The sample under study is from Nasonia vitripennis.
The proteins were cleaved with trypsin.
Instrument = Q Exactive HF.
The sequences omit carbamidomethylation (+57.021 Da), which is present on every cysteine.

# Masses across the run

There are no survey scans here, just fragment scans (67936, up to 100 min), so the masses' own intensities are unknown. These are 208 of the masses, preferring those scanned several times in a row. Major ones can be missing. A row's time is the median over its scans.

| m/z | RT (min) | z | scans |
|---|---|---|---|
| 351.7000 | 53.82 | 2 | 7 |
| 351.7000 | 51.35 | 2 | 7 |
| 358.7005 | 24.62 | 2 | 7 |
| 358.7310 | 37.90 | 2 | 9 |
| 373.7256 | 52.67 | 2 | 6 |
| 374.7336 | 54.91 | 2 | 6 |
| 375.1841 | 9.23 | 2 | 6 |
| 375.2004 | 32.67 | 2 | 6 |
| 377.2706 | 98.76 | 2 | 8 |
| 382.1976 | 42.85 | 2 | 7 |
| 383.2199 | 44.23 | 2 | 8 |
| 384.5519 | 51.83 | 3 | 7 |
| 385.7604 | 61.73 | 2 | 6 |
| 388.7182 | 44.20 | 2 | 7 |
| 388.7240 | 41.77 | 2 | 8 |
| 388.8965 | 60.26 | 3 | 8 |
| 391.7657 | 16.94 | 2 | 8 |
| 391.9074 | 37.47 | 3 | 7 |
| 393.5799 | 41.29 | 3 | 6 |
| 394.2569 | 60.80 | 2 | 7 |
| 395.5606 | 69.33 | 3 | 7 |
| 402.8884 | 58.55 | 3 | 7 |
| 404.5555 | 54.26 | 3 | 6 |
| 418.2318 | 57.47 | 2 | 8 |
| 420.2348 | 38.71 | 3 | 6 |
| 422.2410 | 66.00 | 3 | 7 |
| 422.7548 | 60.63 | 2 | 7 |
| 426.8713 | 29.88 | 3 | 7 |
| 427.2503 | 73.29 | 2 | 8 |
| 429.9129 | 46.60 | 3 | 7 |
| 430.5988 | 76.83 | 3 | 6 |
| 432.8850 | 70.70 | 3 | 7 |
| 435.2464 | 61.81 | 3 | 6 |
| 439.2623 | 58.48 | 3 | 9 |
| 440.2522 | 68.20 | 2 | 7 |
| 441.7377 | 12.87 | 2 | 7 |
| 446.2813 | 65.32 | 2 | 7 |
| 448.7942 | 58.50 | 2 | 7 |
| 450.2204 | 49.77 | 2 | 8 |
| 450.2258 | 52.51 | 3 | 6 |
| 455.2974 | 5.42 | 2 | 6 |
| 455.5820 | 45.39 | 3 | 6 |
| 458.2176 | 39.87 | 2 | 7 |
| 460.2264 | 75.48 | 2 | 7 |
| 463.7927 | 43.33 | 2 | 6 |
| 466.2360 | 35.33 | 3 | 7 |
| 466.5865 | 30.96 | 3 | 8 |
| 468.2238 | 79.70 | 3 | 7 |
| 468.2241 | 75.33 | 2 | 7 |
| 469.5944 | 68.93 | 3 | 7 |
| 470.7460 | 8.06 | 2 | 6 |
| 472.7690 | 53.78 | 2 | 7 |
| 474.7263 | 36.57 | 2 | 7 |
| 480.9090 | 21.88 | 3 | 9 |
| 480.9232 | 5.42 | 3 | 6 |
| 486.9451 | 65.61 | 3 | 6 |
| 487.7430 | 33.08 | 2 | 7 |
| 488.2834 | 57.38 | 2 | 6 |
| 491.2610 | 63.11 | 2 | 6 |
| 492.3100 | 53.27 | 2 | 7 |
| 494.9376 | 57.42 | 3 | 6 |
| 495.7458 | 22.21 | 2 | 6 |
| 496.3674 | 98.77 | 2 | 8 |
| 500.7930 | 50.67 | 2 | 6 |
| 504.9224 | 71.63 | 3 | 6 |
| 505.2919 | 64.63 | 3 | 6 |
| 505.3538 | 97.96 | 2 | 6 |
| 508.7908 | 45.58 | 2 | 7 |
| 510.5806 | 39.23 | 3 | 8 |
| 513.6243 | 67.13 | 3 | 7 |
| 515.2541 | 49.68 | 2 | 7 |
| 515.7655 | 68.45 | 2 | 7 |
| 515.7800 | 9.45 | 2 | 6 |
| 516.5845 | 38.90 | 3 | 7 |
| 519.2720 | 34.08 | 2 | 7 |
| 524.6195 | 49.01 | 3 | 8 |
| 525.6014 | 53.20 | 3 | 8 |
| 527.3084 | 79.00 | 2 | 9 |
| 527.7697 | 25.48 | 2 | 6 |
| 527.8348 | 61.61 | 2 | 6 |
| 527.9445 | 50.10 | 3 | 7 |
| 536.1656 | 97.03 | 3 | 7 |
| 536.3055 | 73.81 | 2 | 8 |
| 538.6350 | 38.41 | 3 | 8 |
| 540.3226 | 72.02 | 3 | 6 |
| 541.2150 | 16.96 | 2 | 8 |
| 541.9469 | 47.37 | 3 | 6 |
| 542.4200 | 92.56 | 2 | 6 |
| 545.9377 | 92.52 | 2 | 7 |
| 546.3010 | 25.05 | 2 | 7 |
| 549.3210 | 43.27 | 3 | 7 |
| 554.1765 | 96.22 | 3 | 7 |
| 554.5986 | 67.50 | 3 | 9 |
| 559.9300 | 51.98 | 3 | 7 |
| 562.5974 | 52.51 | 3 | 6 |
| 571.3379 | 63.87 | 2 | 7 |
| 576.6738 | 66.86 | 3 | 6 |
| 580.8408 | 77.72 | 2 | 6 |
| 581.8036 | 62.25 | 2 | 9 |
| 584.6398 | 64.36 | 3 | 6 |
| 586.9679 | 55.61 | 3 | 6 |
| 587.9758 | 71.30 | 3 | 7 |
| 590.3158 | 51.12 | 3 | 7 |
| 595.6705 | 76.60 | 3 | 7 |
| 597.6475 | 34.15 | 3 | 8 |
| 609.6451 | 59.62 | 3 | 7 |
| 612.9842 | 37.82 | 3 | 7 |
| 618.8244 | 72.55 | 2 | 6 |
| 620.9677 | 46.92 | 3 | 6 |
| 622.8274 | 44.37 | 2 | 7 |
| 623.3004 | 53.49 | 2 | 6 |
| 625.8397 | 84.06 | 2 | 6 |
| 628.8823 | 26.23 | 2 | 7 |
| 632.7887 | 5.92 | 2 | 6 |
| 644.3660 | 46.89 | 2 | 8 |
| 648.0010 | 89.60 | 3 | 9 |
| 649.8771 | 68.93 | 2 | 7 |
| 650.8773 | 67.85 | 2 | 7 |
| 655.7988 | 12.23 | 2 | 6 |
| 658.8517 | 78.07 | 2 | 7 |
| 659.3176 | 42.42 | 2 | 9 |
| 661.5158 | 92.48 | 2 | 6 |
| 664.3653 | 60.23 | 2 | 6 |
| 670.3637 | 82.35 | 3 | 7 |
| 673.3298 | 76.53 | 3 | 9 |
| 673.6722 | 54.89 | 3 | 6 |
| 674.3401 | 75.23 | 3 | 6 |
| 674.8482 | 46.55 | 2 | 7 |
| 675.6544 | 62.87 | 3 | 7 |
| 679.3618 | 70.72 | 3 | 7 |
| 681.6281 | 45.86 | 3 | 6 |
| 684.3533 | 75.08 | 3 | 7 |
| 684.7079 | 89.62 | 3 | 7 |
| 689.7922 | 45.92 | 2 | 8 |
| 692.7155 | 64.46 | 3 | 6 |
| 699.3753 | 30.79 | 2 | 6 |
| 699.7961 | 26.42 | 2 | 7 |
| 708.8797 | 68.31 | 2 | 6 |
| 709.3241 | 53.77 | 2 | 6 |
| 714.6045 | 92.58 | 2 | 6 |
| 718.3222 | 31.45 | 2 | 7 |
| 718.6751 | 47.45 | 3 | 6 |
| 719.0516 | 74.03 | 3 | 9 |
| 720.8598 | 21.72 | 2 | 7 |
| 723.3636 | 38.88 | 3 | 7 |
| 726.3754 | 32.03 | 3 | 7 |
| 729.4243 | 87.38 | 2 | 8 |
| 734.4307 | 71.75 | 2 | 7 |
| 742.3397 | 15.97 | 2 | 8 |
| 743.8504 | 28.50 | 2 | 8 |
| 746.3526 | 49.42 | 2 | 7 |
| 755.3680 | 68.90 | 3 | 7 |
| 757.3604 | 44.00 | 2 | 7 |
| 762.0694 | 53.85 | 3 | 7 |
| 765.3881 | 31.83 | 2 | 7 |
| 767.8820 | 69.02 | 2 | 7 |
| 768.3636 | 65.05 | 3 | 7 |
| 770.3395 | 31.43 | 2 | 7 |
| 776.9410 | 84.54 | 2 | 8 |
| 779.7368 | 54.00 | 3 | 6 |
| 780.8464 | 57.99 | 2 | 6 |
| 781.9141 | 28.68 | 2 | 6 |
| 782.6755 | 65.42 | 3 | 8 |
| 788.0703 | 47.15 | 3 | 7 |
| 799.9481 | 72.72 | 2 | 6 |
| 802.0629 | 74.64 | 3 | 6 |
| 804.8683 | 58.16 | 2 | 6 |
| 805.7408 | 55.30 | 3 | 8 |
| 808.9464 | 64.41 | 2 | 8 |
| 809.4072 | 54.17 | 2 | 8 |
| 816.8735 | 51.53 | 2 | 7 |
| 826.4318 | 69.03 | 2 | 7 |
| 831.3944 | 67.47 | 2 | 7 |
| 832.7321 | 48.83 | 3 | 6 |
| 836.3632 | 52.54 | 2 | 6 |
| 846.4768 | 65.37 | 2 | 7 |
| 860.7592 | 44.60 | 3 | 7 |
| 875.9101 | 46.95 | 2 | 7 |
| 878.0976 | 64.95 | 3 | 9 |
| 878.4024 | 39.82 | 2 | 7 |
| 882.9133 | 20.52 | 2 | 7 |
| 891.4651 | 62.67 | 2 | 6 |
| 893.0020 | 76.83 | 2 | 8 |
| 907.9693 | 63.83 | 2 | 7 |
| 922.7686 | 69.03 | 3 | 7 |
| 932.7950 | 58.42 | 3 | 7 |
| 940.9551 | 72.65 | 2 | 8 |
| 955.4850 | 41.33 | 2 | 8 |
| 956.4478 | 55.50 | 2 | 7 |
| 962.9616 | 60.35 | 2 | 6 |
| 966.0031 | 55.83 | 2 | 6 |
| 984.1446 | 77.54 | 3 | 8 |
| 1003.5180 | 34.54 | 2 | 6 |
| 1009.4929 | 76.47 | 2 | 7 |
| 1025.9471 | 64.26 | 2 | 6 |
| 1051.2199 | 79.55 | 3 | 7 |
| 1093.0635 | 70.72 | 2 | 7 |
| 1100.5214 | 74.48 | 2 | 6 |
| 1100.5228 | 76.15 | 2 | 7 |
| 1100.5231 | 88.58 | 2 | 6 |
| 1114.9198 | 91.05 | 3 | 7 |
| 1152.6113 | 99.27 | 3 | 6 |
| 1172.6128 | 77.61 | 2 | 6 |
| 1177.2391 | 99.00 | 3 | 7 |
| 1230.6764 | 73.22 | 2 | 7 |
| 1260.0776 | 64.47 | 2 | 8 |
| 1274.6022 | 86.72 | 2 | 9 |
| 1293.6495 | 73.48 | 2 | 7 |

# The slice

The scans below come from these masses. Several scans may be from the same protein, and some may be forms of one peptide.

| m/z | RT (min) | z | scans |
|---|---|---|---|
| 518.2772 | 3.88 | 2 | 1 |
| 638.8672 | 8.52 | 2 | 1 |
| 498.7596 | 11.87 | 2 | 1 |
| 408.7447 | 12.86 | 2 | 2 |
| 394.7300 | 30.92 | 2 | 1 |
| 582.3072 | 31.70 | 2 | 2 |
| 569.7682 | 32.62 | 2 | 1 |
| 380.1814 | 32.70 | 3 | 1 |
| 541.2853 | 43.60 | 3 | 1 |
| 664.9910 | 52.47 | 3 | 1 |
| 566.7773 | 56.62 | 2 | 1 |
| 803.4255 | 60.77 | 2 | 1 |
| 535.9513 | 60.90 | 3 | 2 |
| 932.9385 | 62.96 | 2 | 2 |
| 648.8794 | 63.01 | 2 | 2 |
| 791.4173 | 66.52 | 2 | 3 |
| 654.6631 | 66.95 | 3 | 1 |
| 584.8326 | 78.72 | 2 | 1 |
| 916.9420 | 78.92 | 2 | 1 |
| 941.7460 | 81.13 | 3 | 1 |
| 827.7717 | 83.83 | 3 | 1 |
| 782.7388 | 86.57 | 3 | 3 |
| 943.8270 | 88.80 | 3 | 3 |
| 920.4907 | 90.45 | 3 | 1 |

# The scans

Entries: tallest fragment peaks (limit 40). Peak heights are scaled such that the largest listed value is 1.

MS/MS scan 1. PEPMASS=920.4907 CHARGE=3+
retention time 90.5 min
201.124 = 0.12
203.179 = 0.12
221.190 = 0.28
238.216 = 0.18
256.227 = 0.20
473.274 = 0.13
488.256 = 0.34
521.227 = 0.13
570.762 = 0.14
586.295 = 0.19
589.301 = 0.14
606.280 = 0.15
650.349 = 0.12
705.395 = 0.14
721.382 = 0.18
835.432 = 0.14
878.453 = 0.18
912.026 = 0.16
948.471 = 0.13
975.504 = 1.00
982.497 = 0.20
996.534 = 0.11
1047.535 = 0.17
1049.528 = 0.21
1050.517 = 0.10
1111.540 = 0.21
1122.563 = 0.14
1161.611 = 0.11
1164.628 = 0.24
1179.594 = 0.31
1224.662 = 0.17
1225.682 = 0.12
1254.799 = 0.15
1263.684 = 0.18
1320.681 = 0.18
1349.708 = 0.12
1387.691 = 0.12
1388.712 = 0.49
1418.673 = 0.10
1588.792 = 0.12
Candidates, best first:
* ILANPLEGDIGAVFGLGFPPFTGGPFR, 90%
Ions assigned:
  488.256 y9(2+)
  878.453 y8
  975.504 y9
  1122.563 y10
  1164.628 b12
  1179.594 y11
  1263.684 b13
  1349.708 y13

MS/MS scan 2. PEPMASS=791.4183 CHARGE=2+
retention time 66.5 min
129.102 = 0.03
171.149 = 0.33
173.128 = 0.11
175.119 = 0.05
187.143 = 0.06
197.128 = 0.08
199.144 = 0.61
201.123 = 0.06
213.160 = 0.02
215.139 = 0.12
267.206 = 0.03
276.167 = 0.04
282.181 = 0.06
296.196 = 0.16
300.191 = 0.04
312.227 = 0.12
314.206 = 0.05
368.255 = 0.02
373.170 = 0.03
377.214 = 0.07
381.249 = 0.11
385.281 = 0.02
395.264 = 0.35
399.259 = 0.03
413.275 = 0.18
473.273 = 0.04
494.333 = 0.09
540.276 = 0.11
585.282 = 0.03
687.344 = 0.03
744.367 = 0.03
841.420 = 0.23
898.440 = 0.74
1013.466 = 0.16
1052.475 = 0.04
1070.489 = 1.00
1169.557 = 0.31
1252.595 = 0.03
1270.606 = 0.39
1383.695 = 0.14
Candidates, best first:
* VVITVGDGPGFYTTR, 99%
Ions assigned:
  171.149 a2
  173.128 int. TV-CO
  175.119 y1
  187.143 int. IT-CO
  197.128 int. IT-H2O
  199.144 b2
  201.123 int. TV
  213.160 int. VI
  215.139 int. IT
  276.167 y2
  296.196 int. VIT-H2O
  312.227 b3
  314.206 int. VIT
  373.170 int. TVGD
  377.214 y3
  385.281 a4
  395.264 b4-H2O
  413.275 b4
  494.333 b5-H2O
  540.276 y4
  585.282 y11(2+)
  687.344 y5
  744.367 y6
  841.420 y7
  898.440 y8
  1013.466 y9
  1052.475 y10-H2O
  1070.489 y10
  1169.557 y11
  1252.595 y12-H2O
  1270.606 y12
  1383.695 y13

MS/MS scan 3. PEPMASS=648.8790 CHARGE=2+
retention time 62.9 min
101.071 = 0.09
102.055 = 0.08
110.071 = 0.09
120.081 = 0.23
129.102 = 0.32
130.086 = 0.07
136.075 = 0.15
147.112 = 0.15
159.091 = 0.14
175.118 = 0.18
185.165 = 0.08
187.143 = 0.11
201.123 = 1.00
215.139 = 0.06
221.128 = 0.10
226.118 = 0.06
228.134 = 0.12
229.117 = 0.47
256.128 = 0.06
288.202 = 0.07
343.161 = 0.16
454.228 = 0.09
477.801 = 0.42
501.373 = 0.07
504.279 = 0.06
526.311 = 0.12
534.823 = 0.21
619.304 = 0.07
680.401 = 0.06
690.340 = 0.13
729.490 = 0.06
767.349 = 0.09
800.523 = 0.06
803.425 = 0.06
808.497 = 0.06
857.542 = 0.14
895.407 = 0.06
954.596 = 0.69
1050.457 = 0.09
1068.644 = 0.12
Candidates, best first:
* DINPGALDILKK, 99%
Ions assigned:
  129.102 y1-H2O
  130.086 y1-NH3
  147.112 y1
  201.123 a2
  226.118 int. PGA
  228.134 int. IN
  229.117 b2
  343.161 b3
  454.228 int. PGALD
  477.801 y9(2+)
  501.373 y4
  526.311 y10-NH3(2+)
  534.823 y10(2+)
  729.490 y6
  800.523 y7
  857.542 y8
  954.596 y9
  1068.644 y10
Further peaks fit a co-eluting peptide: LGAQKADLESQLADITDR, 3+, precursor 648.67. Ions: y1 175.118, y4 504.279, y5 619.304, y6 690.340, y7 803.425

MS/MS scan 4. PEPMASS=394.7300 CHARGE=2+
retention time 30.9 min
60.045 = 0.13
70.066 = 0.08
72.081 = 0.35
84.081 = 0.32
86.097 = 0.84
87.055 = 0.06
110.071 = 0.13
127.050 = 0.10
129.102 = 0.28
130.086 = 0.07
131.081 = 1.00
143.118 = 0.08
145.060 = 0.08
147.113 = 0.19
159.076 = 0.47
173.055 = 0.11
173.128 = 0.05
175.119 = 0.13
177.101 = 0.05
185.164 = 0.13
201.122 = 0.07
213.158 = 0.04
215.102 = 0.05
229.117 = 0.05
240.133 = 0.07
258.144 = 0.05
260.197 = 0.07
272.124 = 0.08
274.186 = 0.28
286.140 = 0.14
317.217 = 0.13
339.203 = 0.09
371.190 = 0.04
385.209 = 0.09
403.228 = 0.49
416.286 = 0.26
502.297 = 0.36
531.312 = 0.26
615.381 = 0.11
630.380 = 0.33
Candidates, best first:
* SAVDVGLK, 99%
Ions assigned:
  60.045 a1
  72.081 V immonium
  84.081 K-NH3 immonium
  86.097 L/I immonium
  129.102 y1-H2O
  130.086 y1-NH3
  131.081 a2
  147.113 y1
  159.076 b2
  215.102 int. VD
  240.133 b3-H2O
  258.144 b3
  260.197 y2
  272.124 int. DVG
  317.217 y3
  371.190 int. VDVG
  416.286 y4
  531.312 y5
  630.380 y6
Further peaks fit a co-eluting peptide: GDLVEVR, 2+, precursor 394.22. Ions: b2 173.055, y1 175.119, y2 274.186, b3 286.140, b4 385.209, y3 403.228, y4 502.297, y5 615.381

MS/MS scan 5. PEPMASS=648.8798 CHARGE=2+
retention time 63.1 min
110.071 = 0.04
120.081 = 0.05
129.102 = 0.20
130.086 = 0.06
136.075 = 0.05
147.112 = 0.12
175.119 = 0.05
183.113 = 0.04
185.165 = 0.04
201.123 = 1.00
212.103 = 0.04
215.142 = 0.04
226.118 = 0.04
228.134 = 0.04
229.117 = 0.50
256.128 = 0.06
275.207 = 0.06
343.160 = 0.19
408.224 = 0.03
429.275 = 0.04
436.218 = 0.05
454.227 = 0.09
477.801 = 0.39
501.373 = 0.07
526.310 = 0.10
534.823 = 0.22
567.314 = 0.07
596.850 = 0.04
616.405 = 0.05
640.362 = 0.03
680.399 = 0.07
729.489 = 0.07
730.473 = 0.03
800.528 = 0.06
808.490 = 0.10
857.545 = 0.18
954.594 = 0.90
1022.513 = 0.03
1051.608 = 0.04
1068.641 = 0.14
The same precursor as scan 3 and at about the same time. Recurring here: that scan's y4, y6, y7, y8, y9, y9(2+), y10 and y10(2+).
Candidates, best first:
* DINPGALDILKK, 99%
Ions assigned:
  129.102 y1-H2O
  130.086 y1-NH3
  147.112 y1
  201.123 a2
  212.103 int. NP
  226.118 int. PGA
  228.134 int. IN
  229.117 b2
  275.207 y2
  343.160 b3
  429.275 y8(2+)
  454.227 int. PGALD
  477.801 y9(2+)
  501.373 y4
  526.310 y10-NH3(2+)
  534.823 y10(2+)
  567.314 b11-NH3(2+)
  616.405 y5
  640.362 precursor-NH3(2+)
  729.489 y6
  800.528 y7
  857.545 y8
  954.594 y9
  1051.608 y10-NH3
  1068.641 y10

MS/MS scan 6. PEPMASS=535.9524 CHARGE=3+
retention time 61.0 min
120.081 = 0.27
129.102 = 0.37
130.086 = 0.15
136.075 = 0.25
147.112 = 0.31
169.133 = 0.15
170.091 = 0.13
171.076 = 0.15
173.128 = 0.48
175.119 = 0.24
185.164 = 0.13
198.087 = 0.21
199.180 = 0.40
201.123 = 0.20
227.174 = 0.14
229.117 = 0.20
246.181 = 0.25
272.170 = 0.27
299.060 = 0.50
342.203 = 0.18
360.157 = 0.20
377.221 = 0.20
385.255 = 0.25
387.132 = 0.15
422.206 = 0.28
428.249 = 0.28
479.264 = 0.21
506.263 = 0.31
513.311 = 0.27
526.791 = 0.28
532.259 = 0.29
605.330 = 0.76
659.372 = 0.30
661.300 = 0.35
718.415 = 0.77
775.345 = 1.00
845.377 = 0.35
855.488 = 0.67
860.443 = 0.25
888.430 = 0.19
Candidates, best first:
* FRGGNENILVEMVK, 99%
Ions assigned:
  120.081 F immonium
  129.102 y1-H2O
  130.086 y1-NH3
  147.112 y1
  246.181 y2
  342.203 int. LVE
  360.157 int. VEM
  377.221 y3
  506.263 y4
  532.259 b5
  605.330 y5
  661.300 b6
  718.415 y6
  775.345 b7
  888.430 b8

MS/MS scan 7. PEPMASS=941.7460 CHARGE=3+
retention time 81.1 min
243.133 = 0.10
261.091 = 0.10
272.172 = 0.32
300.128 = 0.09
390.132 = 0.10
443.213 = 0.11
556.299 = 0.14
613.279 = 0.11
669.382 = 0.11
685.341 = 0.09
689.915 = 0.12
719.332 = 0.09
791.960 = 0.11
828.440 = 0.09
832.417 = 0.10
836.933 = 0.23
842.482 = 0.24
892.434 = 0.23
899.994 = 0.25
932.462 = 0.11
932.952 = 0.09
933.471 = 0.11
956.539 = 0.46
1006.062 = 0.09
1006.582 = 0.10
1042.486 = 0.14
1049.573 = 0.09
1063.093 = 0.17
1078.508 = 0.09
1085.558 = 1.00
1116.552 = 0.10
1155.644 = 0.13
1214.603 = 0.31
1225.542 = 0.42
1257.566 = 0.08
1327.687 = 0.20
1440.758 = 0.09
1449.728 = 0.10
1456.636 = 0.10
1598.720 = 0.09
Candidates, best first:
* MEEFMAHYGEPFKPCDLLYDMAK selected as M+1, 60%
Ions assigned:
  261.091 b2
  390.132 b3
  613.279 y10(2+)
  892.434 y15(2+)
  1042.486 y17(2+)
  1225.542 y10

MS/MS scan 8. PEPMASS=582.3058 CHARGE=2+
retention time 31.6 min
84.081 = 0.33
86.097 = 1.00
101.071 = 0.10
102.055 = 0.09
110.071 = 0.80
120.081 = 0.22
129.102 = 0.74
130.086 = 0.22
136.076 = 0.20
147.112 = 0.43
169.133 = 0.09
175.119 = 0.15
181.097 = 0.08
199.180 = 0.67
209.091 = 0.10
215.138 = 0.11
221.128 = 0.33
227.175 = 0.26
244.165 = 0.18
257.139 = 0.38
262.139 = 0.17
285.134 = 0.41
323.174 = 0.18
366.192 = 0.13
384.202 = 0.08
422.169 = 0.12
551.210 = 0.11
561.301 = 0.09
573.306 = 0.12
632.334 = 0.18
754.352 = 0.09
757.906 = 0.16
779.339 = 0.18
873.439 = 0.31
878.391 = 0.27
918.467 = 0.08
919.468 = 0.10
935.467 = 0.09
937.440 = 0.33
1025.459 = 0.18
Candidates, best first:
* ILSAM[Oxidation]ATEGVR, 90%
Ions assigned:
  86.097 L/I immonium
  102.055 E immonium
  175.119 y1
  199.180 a2
  227.175 b2
  561.301 y5
  573.306 precursor-H2O(2+)
  632.334 y6
  873.439 y9-CH4SO
  937.440 y9
Further peaks fit a co-eluting peptide: HFVLDECDK, 2+, precursor 581.76. Ions: y1 147.112, y2 262.139, b2 285.134, b3 384.202, y3 422.169, y4 551.210, y7 878.391, y8 1025.459

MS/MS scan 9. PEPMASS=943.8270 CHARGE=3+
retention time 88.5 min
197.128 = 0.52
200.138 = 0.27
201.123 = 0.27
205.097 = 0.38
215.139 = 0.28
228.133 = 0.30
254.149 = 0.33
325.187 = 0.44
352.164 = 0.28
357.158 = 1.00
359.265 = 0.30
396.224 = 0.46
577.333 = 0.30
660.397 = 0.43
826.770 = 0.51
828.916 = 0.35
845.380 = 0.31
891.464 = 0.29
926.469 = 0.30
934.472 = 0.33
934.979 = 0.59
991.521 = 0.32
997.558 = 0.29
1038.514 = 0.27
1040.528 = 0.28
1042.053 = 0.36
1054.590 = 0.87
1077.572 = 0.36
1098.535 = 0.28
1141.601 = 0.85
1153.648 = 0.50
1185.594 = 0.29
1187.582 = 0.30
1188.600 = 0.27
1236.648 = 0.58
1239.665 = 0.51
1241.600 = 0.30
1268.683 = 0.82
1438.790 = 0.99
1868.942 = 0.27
Candidates, best first:
* FGFPVGAATLSDEVGIDVGSHISVDLVK, 99%
Ions assigned:
  197.128 int. PV
  201.123 int. LS
  205.097 b2
  215.139 int. TL
  228.133 int. VGA
  254.149 int. PVG
  325.187 int. PVGA
  352.164 b3
  359.265 y3
  396.224 int. PVGAA
  577.333 y11(2+)
  660.397 y6
  826.770 y25(3+)
  891.464 y17(2+)
  926.469 y18-NH3(2+)
  934.979 y18(2+)
  991.521 y19(2+)
  997.558 y9
  1042.053 y20(2+)
  1054.590 y10
  1077.572 y21(2+)
  1141.601 y23(2+)
  1153.648 y11
  1239.665 y25(2+)
  1268.683 y12
  1438.790 y14
  1868.942 y18

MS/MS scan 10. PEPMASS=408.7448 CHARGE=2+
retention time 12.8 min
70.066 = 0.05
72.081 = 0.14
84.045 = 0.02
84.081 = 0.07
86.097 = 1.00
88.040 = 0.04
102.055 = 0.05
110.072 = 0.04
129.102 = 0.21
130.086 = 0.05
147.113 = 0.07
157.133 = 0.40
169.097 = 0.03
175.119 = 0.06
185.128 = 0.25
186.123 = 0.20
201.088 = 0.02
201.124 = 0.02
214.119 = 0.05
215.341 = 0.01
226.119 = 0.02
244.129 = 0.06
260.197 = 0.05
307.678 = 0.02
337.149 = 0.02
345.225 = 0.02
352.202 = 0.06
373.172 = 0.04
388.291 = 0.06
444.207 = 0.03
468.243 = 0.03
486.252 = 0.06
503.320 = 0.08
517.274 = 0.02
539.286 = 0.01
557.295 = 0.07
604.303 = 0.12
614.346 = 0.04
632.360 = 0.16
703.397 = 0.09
Candidates, best first:
* LAEDKIK, 99%
Ions assigned:
  84.045 E-H2O immonium
  84.081 K-NH3 immonium
  86.097 L/I immonium
  88.040 D immonium
  102.055 E immonium
  129.102 y1-H2O
  130.086 y1-NH3
  147.113 y1
  157.133 a2
  185.128 b2
  201.088 int. AE
  244.129 int. DK
  260.197 y2
  307.678 y5-H2O(2+)
  352.202 y6(2+)
  373.172 int. EDK
  388.291 y3
  444.207 int. AEDK
  486.252 int. EDKI
  503.320 y4
  539.286 b5-H2O
  557.295 b5
  614.346 y5-H2O
  632.360 y5
  703.397 y6

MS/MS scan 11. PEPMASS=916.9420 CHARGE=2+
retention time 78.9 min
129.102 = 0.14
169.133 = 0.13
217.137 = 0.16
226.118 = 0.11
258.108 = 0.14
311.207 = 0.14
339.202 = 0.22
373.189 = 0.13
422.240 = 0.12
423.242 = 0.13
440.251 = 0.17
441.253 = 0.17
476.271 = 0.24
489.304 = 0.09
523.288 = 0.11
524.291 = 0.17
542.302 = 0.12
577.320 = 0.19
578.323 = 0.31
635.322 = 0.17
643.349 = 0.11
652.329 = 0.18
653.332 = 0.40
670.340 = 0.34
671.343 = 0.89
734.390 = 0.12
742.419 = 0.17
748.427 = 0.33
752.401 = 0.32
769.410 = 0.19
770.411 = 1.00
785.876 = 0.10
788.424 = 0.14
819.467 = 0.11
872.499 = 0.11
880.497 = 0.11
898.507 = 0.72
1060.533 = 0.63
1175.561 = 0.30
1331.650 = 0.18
Candidates, best first:
* LMQEGVDPMDLDQLTK, 90%
Ions assigned:
  129.102 y1-H2O
  217.137 a2
  373.189 b3
  489.304 y4
  785.876 y14-H2O(2+)
  1060.533 y9
  1175.561 y10
  1331.650 y12

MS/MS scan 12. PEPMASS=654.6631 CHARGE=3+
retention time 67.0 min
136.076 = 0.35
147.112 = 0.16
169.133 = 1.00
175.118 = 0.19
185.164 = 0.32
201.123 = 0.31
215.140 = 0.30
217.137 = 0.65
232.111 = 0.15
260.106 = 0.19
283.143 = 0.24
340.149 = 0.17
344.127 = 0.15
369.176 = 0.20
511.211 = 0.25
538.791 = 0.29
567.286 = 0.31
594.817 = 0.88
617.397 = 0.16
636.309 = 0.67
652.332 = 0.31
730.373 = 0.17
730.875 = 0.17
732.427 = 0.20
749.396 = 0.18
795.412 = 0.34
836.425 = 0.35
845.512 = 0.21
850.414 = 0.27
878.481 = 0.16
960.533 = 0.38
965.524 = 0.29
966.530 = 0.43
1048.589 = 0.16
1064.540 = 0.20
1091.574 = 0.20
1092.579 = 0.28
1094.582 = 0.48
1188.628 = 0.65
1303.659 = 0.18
Candidates, best first:
* LMQEGVDPMDLDQLTKK selected as M+1, 99%
Ions assigned:
  147.112 y1
  217.137 a2
  344.127 int. DPM
  369.176 int. GVDP
  594.817 y10(2+)
  617.397 y5
  652.332 y11(2+)
  730.373 y13(2+)
  730.875 y13(2+) M+1
  732.427 y6
  845.512 y7
  850.414 y15-NH3(2+)
  960.533 y8
  1091.574 y9
  1092.579 y9 M+1
  1188.628 y10
  1303.659 y11

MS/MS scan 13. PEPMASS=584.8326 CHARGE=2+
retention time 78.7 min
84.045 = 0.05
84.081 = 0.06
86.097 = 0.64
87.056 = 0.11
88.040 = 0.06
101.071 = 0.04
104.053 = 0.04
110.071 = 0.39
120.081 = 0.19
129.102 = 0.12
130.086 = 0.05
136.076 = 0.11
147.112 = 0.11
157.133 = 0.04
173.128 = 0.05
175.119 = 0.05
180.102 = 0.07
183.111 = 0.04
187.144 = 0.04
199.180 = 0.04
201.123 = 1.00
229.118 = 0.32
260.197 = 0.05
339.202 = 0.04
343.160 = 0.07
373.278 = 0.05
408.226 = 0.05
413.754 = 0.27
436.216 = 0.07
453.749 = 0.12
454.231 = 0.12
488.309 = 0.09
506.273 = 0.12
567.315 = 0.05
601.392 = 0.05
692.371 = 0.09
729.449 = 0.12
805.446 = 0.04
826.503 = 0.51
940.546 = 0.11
Against scan 3, the neutral mass is about 128.09 Da lighter. The peaks in common include that scan's b2, b3 and y1. Shifted by that mass, divided by the ion's charge: scan 3's y4 to 373.278 (y3 here), y6 to 601.392 (y5 here), y8 to 729.449 (y7 here), y9 to 826.503 (y8 here), y9(2+) to 413.754 (y8(2+) here).
Candidates, best first:
* DINPGALDILK, 99%
Ions assigned:
  84.081 K-NH3 immonium
  86.097 L/I immonium
  87.056 N immonium
  88.040 a1
  129.102 y1-H2O
  130.086 y1-NH3
  147.112 y1
  201.123 a2
  229.118 b2
  260.197 y2
  339.202 int. PGAL
  343.160 b3
  373.278 y3
  413.754 y8(2+)
  454.231 int. PGALD
  488.309 y4
  567.315 int. PGALDI
  601.392 y5
  729.449 y7
  826.503 y8
  940.546 y9

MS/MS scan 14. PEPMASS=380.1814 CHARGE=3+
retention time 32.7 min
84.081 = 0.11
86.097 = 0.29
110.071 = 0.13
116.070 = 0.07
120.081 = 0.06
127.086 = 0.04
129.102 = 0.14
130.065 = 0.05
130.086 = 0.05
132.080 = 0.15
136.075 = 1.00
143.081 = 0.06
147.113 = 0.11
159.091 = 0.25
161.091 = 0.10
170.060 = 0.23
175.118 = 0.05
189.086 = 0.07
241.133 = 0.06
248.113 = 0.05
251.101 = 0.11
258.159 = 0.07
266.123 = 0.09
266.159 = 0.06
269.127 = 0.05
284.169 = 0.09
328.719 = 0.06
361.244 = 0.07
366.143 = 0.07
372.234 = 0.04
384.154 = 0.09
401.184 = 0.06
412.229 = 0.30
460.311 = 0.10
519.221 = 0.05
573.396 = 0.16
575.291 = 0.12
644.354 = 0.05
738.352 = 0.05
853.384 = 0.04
Candidates, best first:
* WVDYYGAHK, 99%
Ions assigned:
  84.081 K-NH3 immonium
  110.071 H immonium
  129.102 y1-H2O
  130.086 y1-NH3
  136.075 Y immonium
  147.113 y1
  159.091 W immonium
  258.159 a2
  266.123 int. GAH
  266.159 y2-H2O
  284.169 y2
  384.154 int. YYG
  401.184 b3
  412.229 y4
  575.291 y5
  738.352 y6
  853.384 y7

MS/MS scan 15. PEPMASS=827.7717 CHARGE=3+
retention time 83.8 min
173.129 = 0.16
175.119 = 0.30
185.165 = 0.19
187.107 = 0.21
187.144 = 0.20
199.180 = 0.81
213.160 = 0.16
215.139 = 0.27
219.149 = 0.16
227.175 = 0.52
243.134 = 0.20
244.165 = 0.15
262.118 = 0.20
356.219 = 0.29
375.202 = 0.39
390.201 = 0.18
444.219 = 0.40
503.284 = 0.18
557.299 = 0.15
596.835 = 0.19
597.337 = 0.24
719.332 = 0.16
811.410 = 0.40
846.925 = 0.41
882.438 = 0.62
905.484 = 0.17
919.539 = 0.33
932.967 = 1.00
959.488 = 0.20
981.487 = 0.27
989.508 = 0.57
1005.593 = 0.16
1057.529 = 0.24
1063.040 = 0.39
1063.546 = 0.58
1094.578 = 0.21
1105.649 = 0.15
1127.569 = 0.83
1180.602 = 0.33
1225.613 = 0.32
Candidates, best first:
* LIEFITAAGQEDLFNYINRPR selected as M+1, 90%
Ions assigned:
  175.119 y1
  187.144 int. IT-CO
  199.180 a2
  215.139 int. IT
  227.175 b2
  243.134 int. IE
  262.118 int. FN
  356.219 b3
  375.202 int. LFN
  390.201 int. IEF
  503.284 b4
  596.835 y9(2+)
  597.337 y9(2+) M+1
  811.410 y13(2+)
  846.925 y14(2+)
  882.438 y15(2+)
  932.967 y16(2+)
  989.508 y17(2+)
  1063.040 y18(2+)
  1063.546 y18(2+) M+1
  1127.569 y19(2+)

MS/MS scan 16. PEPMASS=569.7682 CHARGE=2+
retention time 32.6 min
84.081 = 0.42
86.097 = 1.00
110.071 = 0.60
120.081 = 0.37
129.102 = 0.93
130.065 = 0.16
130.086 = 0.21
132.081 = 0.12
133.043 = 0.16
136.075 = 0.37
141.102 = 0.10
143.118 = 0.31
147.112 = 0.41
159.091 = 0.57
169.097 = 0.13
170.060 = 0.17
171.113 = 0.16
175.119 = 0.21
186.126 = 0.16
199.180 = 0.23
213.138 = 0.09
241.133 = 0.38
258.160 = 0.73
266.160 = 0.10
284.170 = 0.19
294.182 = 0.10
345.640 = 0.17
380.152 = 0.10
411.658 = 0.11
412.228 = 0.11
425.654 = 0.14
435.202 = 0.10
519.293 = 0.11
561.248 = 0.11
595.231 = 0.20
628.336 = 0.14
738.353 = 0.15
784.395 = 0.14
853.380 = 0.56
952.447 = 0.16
The same neutral mass as scan 14, in a different charge state and at about the same time. Recurring here: scan 14's y1, y2, y4, y6 and y7.
Candidates, best first:
* WVDYYGAHK, 99%
Ions assigned:
  84.081 K-NH3 immonium
  110.071 H immonium
  129.102 y1-H2O
  130.086 y1-NH3
  136.075 Y immonium
  147.112 y1
  159.091 W immonium
  258.160 a2
  266.160 y2-H2O
  284.170 y2
  412.228 y4
  561.248 precursor-NH3(2+)
  738.353 y6
  853.380 y7
  952.447 y8

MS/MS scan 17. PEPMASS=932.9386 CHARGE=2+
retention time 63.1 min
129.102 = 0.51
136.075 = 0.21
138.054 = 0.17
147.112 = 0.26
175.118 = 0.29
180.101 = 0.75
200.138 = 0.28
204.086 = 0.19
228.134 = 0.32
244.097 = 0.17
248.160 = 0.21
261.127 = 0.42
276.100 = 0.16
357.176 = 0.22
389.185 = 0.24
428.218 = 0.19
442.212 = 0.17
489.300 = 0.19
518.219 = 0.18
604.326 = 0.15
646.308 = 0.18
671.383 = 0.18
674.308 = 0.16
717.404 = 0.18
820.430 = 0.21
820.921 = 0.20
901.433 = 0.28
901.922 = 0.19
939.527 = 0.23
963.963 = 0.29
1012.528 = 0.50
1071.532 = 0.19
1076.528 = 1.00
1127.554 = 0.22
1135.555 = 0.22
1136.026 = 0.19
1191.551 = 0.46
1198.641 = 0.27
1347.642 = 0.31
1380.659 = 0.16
Candidates, best first:
* LM[Oxidation]QEGVDPM[Oxidation]DLDQLTK, 99%
Ions assigned:
  129.102 y1-H2O
  147.112 y1
  248.160 y2
  261.127 b2
  357.176 int. LDQ
  389.185 b3
  489.300 y4
  518.219 b4
  604.326 y5
  674.308 b6
  717.404 y6
  1012.528 y9-CH4SO
  1076.528 y9
  1127.554 y10-CH4SO
  1191.551 y10
  1347.642 y12

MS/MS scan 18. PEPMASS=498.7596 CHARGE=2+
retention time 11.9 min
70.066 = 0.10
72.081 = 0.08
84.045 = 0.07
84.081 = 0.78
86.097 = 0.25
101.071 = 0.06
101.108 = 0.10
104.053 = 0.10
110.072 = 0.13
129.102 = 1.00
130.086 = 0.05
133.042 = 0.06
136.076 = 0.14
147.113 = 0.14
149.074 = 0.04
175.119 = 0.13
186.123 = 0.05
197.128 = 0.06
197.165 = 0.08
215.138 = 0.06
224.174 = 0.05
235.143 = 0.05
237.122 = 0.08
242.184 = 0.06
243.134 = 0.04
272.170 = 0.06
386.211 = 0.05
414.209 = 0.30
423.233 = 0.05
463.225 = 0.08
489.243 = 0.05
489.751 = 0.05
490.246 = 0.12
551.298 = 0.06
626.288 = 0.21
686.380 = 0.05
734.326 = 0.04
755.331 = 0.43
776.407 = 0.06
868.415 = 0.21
Candidates, best first:
* KLEYSSNR, 95%
Ions assigned:
  84.045 E-H2O immonium
  84.081 K-NH3 immonium
  86.097 L/I immonium
  101.108 a1
  136.076 Y immonium
  175.119 y1
  224.174 b2-H2O
  242.184 b2
  463.225 y4
  489.751 precursor-H2O(2+)
  490.246 precursor-NH3(2+)
  626.288 y5
  755.331 y6
  868.415 y7

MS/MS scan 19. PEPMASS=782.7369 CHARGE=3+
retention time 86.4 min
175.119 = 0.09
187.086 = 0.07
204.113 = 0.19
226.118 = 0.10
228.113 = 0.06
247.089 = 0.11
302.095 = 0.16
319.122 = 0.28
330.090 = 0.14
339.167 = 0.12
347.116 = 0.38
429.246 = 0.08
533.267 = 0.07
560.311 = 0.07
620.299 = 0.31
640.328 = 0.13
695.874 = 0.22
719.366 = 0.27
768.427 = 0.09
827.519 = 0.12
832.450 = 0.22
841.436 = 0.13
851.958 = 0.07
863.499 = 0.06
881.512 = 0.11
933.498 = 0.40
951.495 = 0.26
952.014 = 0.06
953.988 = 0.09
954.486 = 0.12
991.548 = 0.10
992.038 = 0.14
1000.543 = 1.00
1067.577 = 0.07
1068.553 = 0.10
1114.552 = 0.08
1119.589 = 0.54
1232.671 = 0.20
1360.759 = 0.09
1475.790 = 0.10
Candidates, best first:
* WCPSLNLDKLWTLVSEQTR, 99%
Ions assigned:
  175.119 y1
  319.122 a2
  347.116 b2
  533.267 y4
  620.299 y5
  640.328 int. PSLNLD
  719.366 y6
  832.450 y7
  851.958 y14(2+)
  933.498 y8
  952.014 y16(2+)
  992.038 y17-NH3(2+)
  1000.543 y17(2+)
  1232.671 y10
  1360.759 y11
  1475.790 y12

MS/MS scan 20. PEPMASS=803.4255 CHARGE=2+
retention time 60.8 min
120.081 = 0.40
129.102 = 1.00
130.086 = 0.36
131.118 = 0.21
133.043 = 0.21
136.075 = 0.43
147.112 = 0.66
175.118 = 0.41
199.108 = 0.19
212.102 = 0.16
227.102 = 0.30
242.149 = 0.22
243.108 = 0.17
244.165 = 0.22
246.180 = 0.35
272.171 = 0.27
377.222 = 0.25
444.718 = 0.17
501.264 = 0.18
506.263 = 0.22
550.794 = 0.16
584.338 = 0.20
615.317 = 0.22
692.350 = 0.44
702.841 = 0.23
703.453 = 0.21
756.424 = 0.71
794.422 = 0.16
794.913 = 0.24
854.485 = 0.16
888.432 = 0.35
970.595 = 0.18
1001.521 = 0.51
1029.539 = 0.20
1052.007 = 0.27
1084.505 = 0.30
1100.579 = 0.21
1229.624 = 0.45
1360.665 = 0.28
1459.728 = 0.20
The same neutral mass as scan 6, at another charge and at about the same time. Recurring here: that scan's b8, y1, y2, y3 and y4.
Candidates, best first:
* FRGGNENILVEMVK, 90%
Ions assigned:
  120.081 F immonium
  129.102 y1-H2O
  130.086 y1-NH3
  147.112 y1
  246.180 y2
  377.222 y3
  444.718 b8(2+)
  501.264 b9(2+)
  506.263 y4
  550.794 b10(2+)
  615.317 b11(2+)
  794.422 precursor-H2O(2+)
  794.913 precursor-NH3(2+)
  888.432 b8
  1001.521 b9
  1100.579 b10
  1229.624 b11
  1360.665 b12
  1459.728 b13

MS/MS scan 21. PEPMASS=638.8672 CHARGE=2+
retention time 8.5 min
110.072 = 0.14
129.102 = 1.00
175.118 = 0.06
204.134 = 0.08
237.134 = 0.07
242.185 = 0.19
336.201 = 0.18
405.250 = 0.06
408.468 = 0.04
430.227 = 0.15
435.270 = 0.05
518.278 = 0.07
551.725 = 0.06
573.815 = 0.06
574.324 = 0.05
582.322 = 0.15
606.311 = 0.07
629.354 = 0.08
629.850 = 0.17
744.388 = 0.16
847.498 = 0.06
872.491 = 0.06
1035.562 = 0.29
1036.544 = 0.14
Candidates, best first:
* LKYKDAKPEGK, 99%
Ions assigned:
  129.102 y1-H2O
  204.134 y2
  242.185 b2
  405.250 b3
  430.227 y4
  518.278 y9(2+)
  573.815 y10-NH3(2+)
  582.322 y10(2+)
  629.354 y6
  629.850 precursor-H2O(2+)
  744.388 y7
  847.498 b7
  872.491 y8
  1035.562 y9

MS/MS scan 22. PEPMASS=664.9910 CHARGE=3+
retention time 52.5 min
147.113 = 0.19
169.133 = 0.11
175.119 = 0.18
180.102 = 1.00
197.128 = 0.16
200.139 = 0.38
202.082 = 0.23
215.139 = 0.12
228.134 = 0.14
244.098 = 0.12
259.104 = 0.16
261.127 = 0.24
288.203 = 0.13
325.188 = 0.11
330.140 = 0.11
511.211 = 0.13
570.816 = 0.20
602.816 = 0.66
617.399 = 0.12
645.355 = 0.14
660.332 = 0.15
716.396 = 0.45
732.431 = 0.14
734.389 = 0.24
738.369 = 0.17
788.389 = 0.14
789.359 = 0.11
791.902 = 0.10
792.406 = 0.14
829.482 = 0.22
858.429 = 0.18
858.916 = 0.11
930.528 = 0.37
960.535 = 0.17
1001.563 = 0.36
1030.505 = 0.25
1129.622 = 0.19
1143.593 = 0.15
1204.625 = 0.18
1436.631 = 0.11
Against scan 17, this peptide measures about 128.09 Da heavier. Shared peaks include that scan's b2 and y1. Moved by the same mass: that scan's y4 to 617.399 (y5 here), y5 to 732.431 (y6 here), y9 to 1204.625 (y10 here).
Candidates, best first:
* LM[Oxidation]QEGVDPM[Oxidation]DLDQLTKK, 99%
Ions assigned:
  147.113 y1
  197.128 b2-CH4SO
  261.127 b2
  325.188 b3-CH4SO
  570.816 y10-CH4SO(2+)
  602.816 y10(2+)
  617.399 y5
  660.332 y11(2+)
  732.431 y6
  738.369 y13(2+)
  960.535 y8
  1204.625 y10
Further peaks fit a co-eluting peptide: NSGAATIAVEELR, 2+, precursor 665.85. Ions: y1 175.119, b2 202.082, b3 259.104, y2 288.203, b4 330.140, y5 645.355, y6 716.396, y7 829.482, y8 930.528, y9 1001.563, y11 1129.622

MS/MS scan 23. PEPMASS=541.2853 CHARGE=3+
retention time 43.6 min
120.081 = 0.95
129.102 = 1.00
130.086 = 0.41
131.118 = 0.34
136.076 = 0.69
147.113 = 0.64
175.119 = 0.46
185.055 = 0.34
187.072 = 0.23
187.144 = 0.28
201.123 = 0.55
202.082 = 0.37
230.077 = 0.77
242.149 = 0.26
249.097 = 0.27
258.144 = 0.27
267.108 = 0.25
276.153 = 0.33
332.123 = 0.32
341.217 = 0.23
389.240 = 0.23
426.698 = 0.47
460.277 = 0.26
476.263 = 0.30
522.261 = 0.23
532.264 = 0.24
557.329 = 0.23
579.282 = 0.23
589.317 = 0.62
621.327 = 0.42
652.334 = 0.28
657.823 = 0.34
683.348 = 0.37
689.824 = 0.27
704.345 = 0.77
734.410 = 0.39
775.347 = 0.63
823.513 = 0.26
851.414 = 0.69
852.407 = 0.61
Relative to scan 6, this peptide measures about 16.00 Da heavier. Recurring here: that scan's b5, b7 and y1. Moved by the same mass: scan 6's y4 to 522.261, y5 to 621.327, y6 to 734.410.
Candidates, best first:
* FRGGNENILVEM[Oxidation]VK, 90%
Ions assigned:
  120.081 F immonium
  129.102 y1-H2O
  130.086 y1-NH3
  147.113 y1
  341.217 int. NIL
  522.261 y4
  532.264 b5
  557.329 y5-CH4SO
  621.327 y5
  734.410 y6
  775.347 b7

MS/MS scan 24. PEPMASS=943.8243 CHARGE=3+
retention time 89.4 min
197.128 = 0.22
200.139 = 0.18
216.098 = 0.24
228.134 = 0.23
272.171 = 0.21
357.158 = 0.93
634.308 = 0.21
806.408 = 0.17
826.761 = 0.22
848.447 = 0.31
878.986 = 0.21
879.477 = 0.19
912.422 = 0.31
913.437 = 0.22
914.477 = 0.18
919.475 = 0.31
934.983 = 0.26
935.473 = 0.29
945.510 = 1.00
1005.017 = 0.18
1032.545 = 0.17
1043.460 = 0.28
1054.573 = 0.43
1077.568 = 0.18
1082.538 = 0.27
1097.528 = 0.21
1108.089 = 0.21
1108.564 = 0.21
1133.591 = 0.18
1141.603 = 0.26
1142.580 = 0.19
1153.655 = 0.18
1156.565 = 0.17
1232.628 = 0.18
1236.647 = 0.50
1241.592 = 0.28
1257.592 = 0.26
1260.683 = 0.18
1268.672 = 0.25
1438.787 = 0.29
The same precursor as scan 9. The peaks in common include that scan's y10, y11, y12, y14, y18(2+), y21(2+) and y23(2+).
Candidates, best first:
* FGFPVGAATLSDEVGIDVGSHISVDLVK, 90%
Ions assigned:
  848.447 b9
  934.983 y18(2+)
  1054.573 y10
  1077.568 y21(2+)
  1141.603 y23(2+)
  1153.655 y11
  1268.672 y12
  1438.787 y14

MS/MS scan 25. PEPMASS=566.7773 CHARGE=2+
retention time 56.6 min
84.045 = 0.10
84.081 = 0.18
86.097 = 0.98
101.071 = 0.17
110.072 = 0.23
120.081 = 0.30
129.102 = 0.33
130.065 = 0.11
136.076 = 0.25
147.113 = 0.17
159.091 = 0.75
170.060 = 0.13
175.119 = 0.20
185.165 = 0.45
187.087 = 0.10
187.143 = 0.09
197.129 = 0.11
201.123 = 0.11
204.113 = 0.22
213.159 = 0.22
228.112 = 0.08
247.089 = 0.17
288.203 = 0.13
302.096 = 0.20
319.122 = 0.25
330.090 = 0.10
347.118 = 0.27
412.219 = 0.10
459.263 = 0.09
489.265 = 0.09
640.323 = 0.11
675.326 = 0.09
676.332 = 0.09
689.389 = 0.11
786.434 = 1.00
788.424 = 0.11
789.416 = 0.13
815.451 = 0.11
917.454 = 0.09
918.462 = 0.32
Candidates, best first:
* WCPSLNLDK, 99%
Ions assigned:
  84.081 K-NH3 immonium
  86.097 L/I immonium
  129.102 y1-H2O
  147.113 y1
  159.091 W immonium
  201.123 int. SL
  319.122 a2
  347.118 b2
  412.219 int. PSLN
  489.265 y4
  689.389 y6
  786.434 y7

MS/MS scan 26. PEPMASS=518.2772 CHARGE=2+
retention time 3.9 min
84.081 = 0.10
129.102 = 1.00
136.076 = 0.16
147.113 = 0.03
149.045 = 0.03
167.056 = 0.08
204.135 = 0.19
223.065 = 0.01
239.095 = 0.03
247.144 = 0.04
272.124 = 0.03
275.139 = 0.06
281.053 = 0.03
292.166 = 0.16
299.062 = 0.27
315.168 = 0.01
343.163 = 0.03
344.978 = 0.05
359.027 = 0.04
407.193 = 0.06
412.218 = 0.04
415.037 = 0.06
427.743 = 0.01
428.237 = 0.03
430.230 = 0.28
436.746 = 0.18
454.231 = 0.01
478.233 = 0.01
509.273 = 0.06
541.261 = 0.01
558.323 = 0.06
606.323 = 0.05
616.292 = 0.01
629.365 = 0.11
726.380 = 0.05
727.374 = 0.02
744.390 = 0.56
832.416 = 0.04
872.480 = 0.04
Compared with scan 21, the neutral mass is about 241.18 Da lighter. Recurring here: that scan's y2, y4, y6, y7 and y8. Moved by the same mass: scan 21's b7 to 606.323 (b5 here).
Candidates, best first:
* YKDAKPEGK, 99%
Ions assigned:
  84.081 K-NH3 immonium
  129.102 y1-H2O
  136.076 Y immonium
  147.113 y1
  204.135 y2
  275.139 b2-NH3
  292.166 b2
  315.168 y3-H2O
  407.193 b3
  412.218 y4-H2O
  427.743 y8-H2O(2+)
  428.237 y8-NH3(2+)
  430.230 y4
  436.746 y8(2+)
  478.233 b4
  509.273 precursor-H2O(2+)
  558.323 y5
  606.323 b5
  629.365 y6
  726.380 y7-H2O
  744.390 y7
  832.416 b7
  872.480 y8

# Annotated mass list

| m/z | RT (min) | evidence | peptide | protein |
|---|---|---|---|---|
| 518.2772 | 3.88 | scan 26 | YKDAKPEGK | Large ribosomal subunit protein uL15 (A0A7M7GCN3) |
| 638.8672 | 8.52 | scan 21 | LKYKDAKPEGK | Large ribosomal subunit protein uL15 (A0A7M7GCN3) |
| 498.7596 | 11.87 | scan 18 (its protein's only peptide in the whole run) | KLEYSSNR | NADPH-dependent diflavin oxidoreductase 1 (A0A7M7TAC2) (rests on one peptide) |
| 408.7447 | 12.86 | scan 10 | LAEDKIK | Large ribosomal subunit protein uL15 (A0A7M7GCN3) |
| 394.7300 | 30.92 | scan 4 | SAVDVGLK | Trifunctional enzyme subunit alpha, mitochondrial (A0A7M7GF85) |
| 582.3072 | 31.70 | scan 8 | ILSAM[Oxidation]ATEGVR | Trifunctional enzyme subunit alpha, mitochondrial (A0A7M7GF85) |
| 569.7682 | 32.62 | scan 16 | WVDYYGAHK | Trifunctional enzyme subunit alpha, mitochondrial (A0A7M7GF85) |
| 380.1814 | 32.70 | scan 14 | WVDYYGAHK | Trifunctional enzyme subunit alpha, mitochondrial (A0A7M7GF85) |
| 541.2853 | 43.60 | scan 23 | FRGGNENILVEM[Oxidation]VK | Trifunctional enzyme subunit alpha, mitochondrial (A0A7M7GF85) |
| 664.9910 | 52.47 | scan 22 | LM[Oxidation]QEGVDPM[Oxidation]DLDQLTKK | Trifunctional enzyme subunit alpha, mitochondrial (A0A7M7GF85) |
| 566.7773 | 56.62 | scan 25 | WCPSLNLDK | Large ribosomal subunit protein uL15 (A0A7M7GCN3) |
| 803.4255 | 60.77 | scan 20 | FRGGNENILVEMVK | Trifunctional enzyme subunit alpha, mitochondrial (A0A7M7GF85) |
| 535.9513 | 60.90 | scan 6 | FRGGNENILVEMVK | Trifunctional enzyme subunit alpha, mitochondrial (A0A7M7GF85) |
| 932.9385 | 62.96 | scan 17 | LM[Oxidation]QEGVDPM[Oxidation]DLDQLTK | Trifunctional enzyme subunit alpha, mitochondrial (A0A7M7GF85) |
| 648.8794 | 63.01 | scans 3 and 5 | DINPGALDILKK | Trifunctional enzyme subunit alpha, mitochondrial (A0A7M7GF85) |
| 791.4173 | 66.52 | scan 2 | VVITVGDGPGFYTTR | Trifunctional enzyme subunit alpha, mitochondrial (A0A7M7GF85) |
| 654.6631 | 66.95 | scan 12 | LMQEGVDPMDLDQLTKK selected as M+1 | Trifunctional enzyme subunit alpha, mitochondrial (A0A7M7GF85) |
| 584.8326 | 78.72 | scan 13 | DINPGALDILK | Trifunctional enzyme subunit alpha, mitochondrial (A0A7M7GF85) |
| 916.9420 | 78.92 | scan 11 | LMQEGVDPMDLDQLTK | Trifunctional enzyme subunit alpha, mitochondrial (A0A7M7GF85) |
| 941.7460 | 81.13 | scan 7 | MEEFMAHYGEPFKPCDLLYDMAK selected as M+1 (uncertain) | Trifunctional enzyme subunit alpha, mitochondrial (A0A7M7GF85), if the peptide is right |
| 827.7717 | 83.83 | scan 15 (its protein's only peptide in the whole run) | LIEFITAAGQEDLFNYINRPR selected as M+1 | NADPH-dependent diflavin oxidoreductase 1 (A0A7M7TAC2) (rests on one peptide) |
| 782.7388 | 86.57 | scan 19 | WCPSLNLDKLWTLVSEQTR | Large ribosomal subunit protein uL15 (A0A7M7GCN3) |
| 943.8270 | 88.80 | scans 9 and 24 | FGFPVGAATLSDEVGIDVGSHISVDLVK | Trifunctional enzyme subunit alpha, mitochondrial (A0A7M7GF85) |
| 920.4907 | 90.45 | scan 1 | ILANPLEGDIGAVFGLGFPPFTGGPFR | Trifunctional enzyme subunit alpha, mitochondrial (A0A7M7GF85) |

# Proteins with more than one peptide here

- Scans 1, 2, 3, 4, 5, 6, 8, 9, 11, 12, 13, 14, 16, 17, 20, 22, 23 and 24: 11 peptides of Trifunctional enzyme subunit alpha, mitochondrial (A0A7M7GF85). These scans cover residues 526-533, 537-607, 613-626, 649-660 and 694-729 of its 765 residues. Scan 7 may belong here too.
- Scans 10, 19, 21, 25 and 26: 5 peptides of Large ribosomal subunit protein uL15 (100122886, A0A7M7GCN3). These scans cover residues 69-98 and 133-139 of its 149 residues.
- Scans 15 and 18: 2 peptides of NADPH-dependent diflavin oxidoreductase 1 (A0A7M7TAC2). These scans cover residues 325-345 and 799-806 of its 996 residues.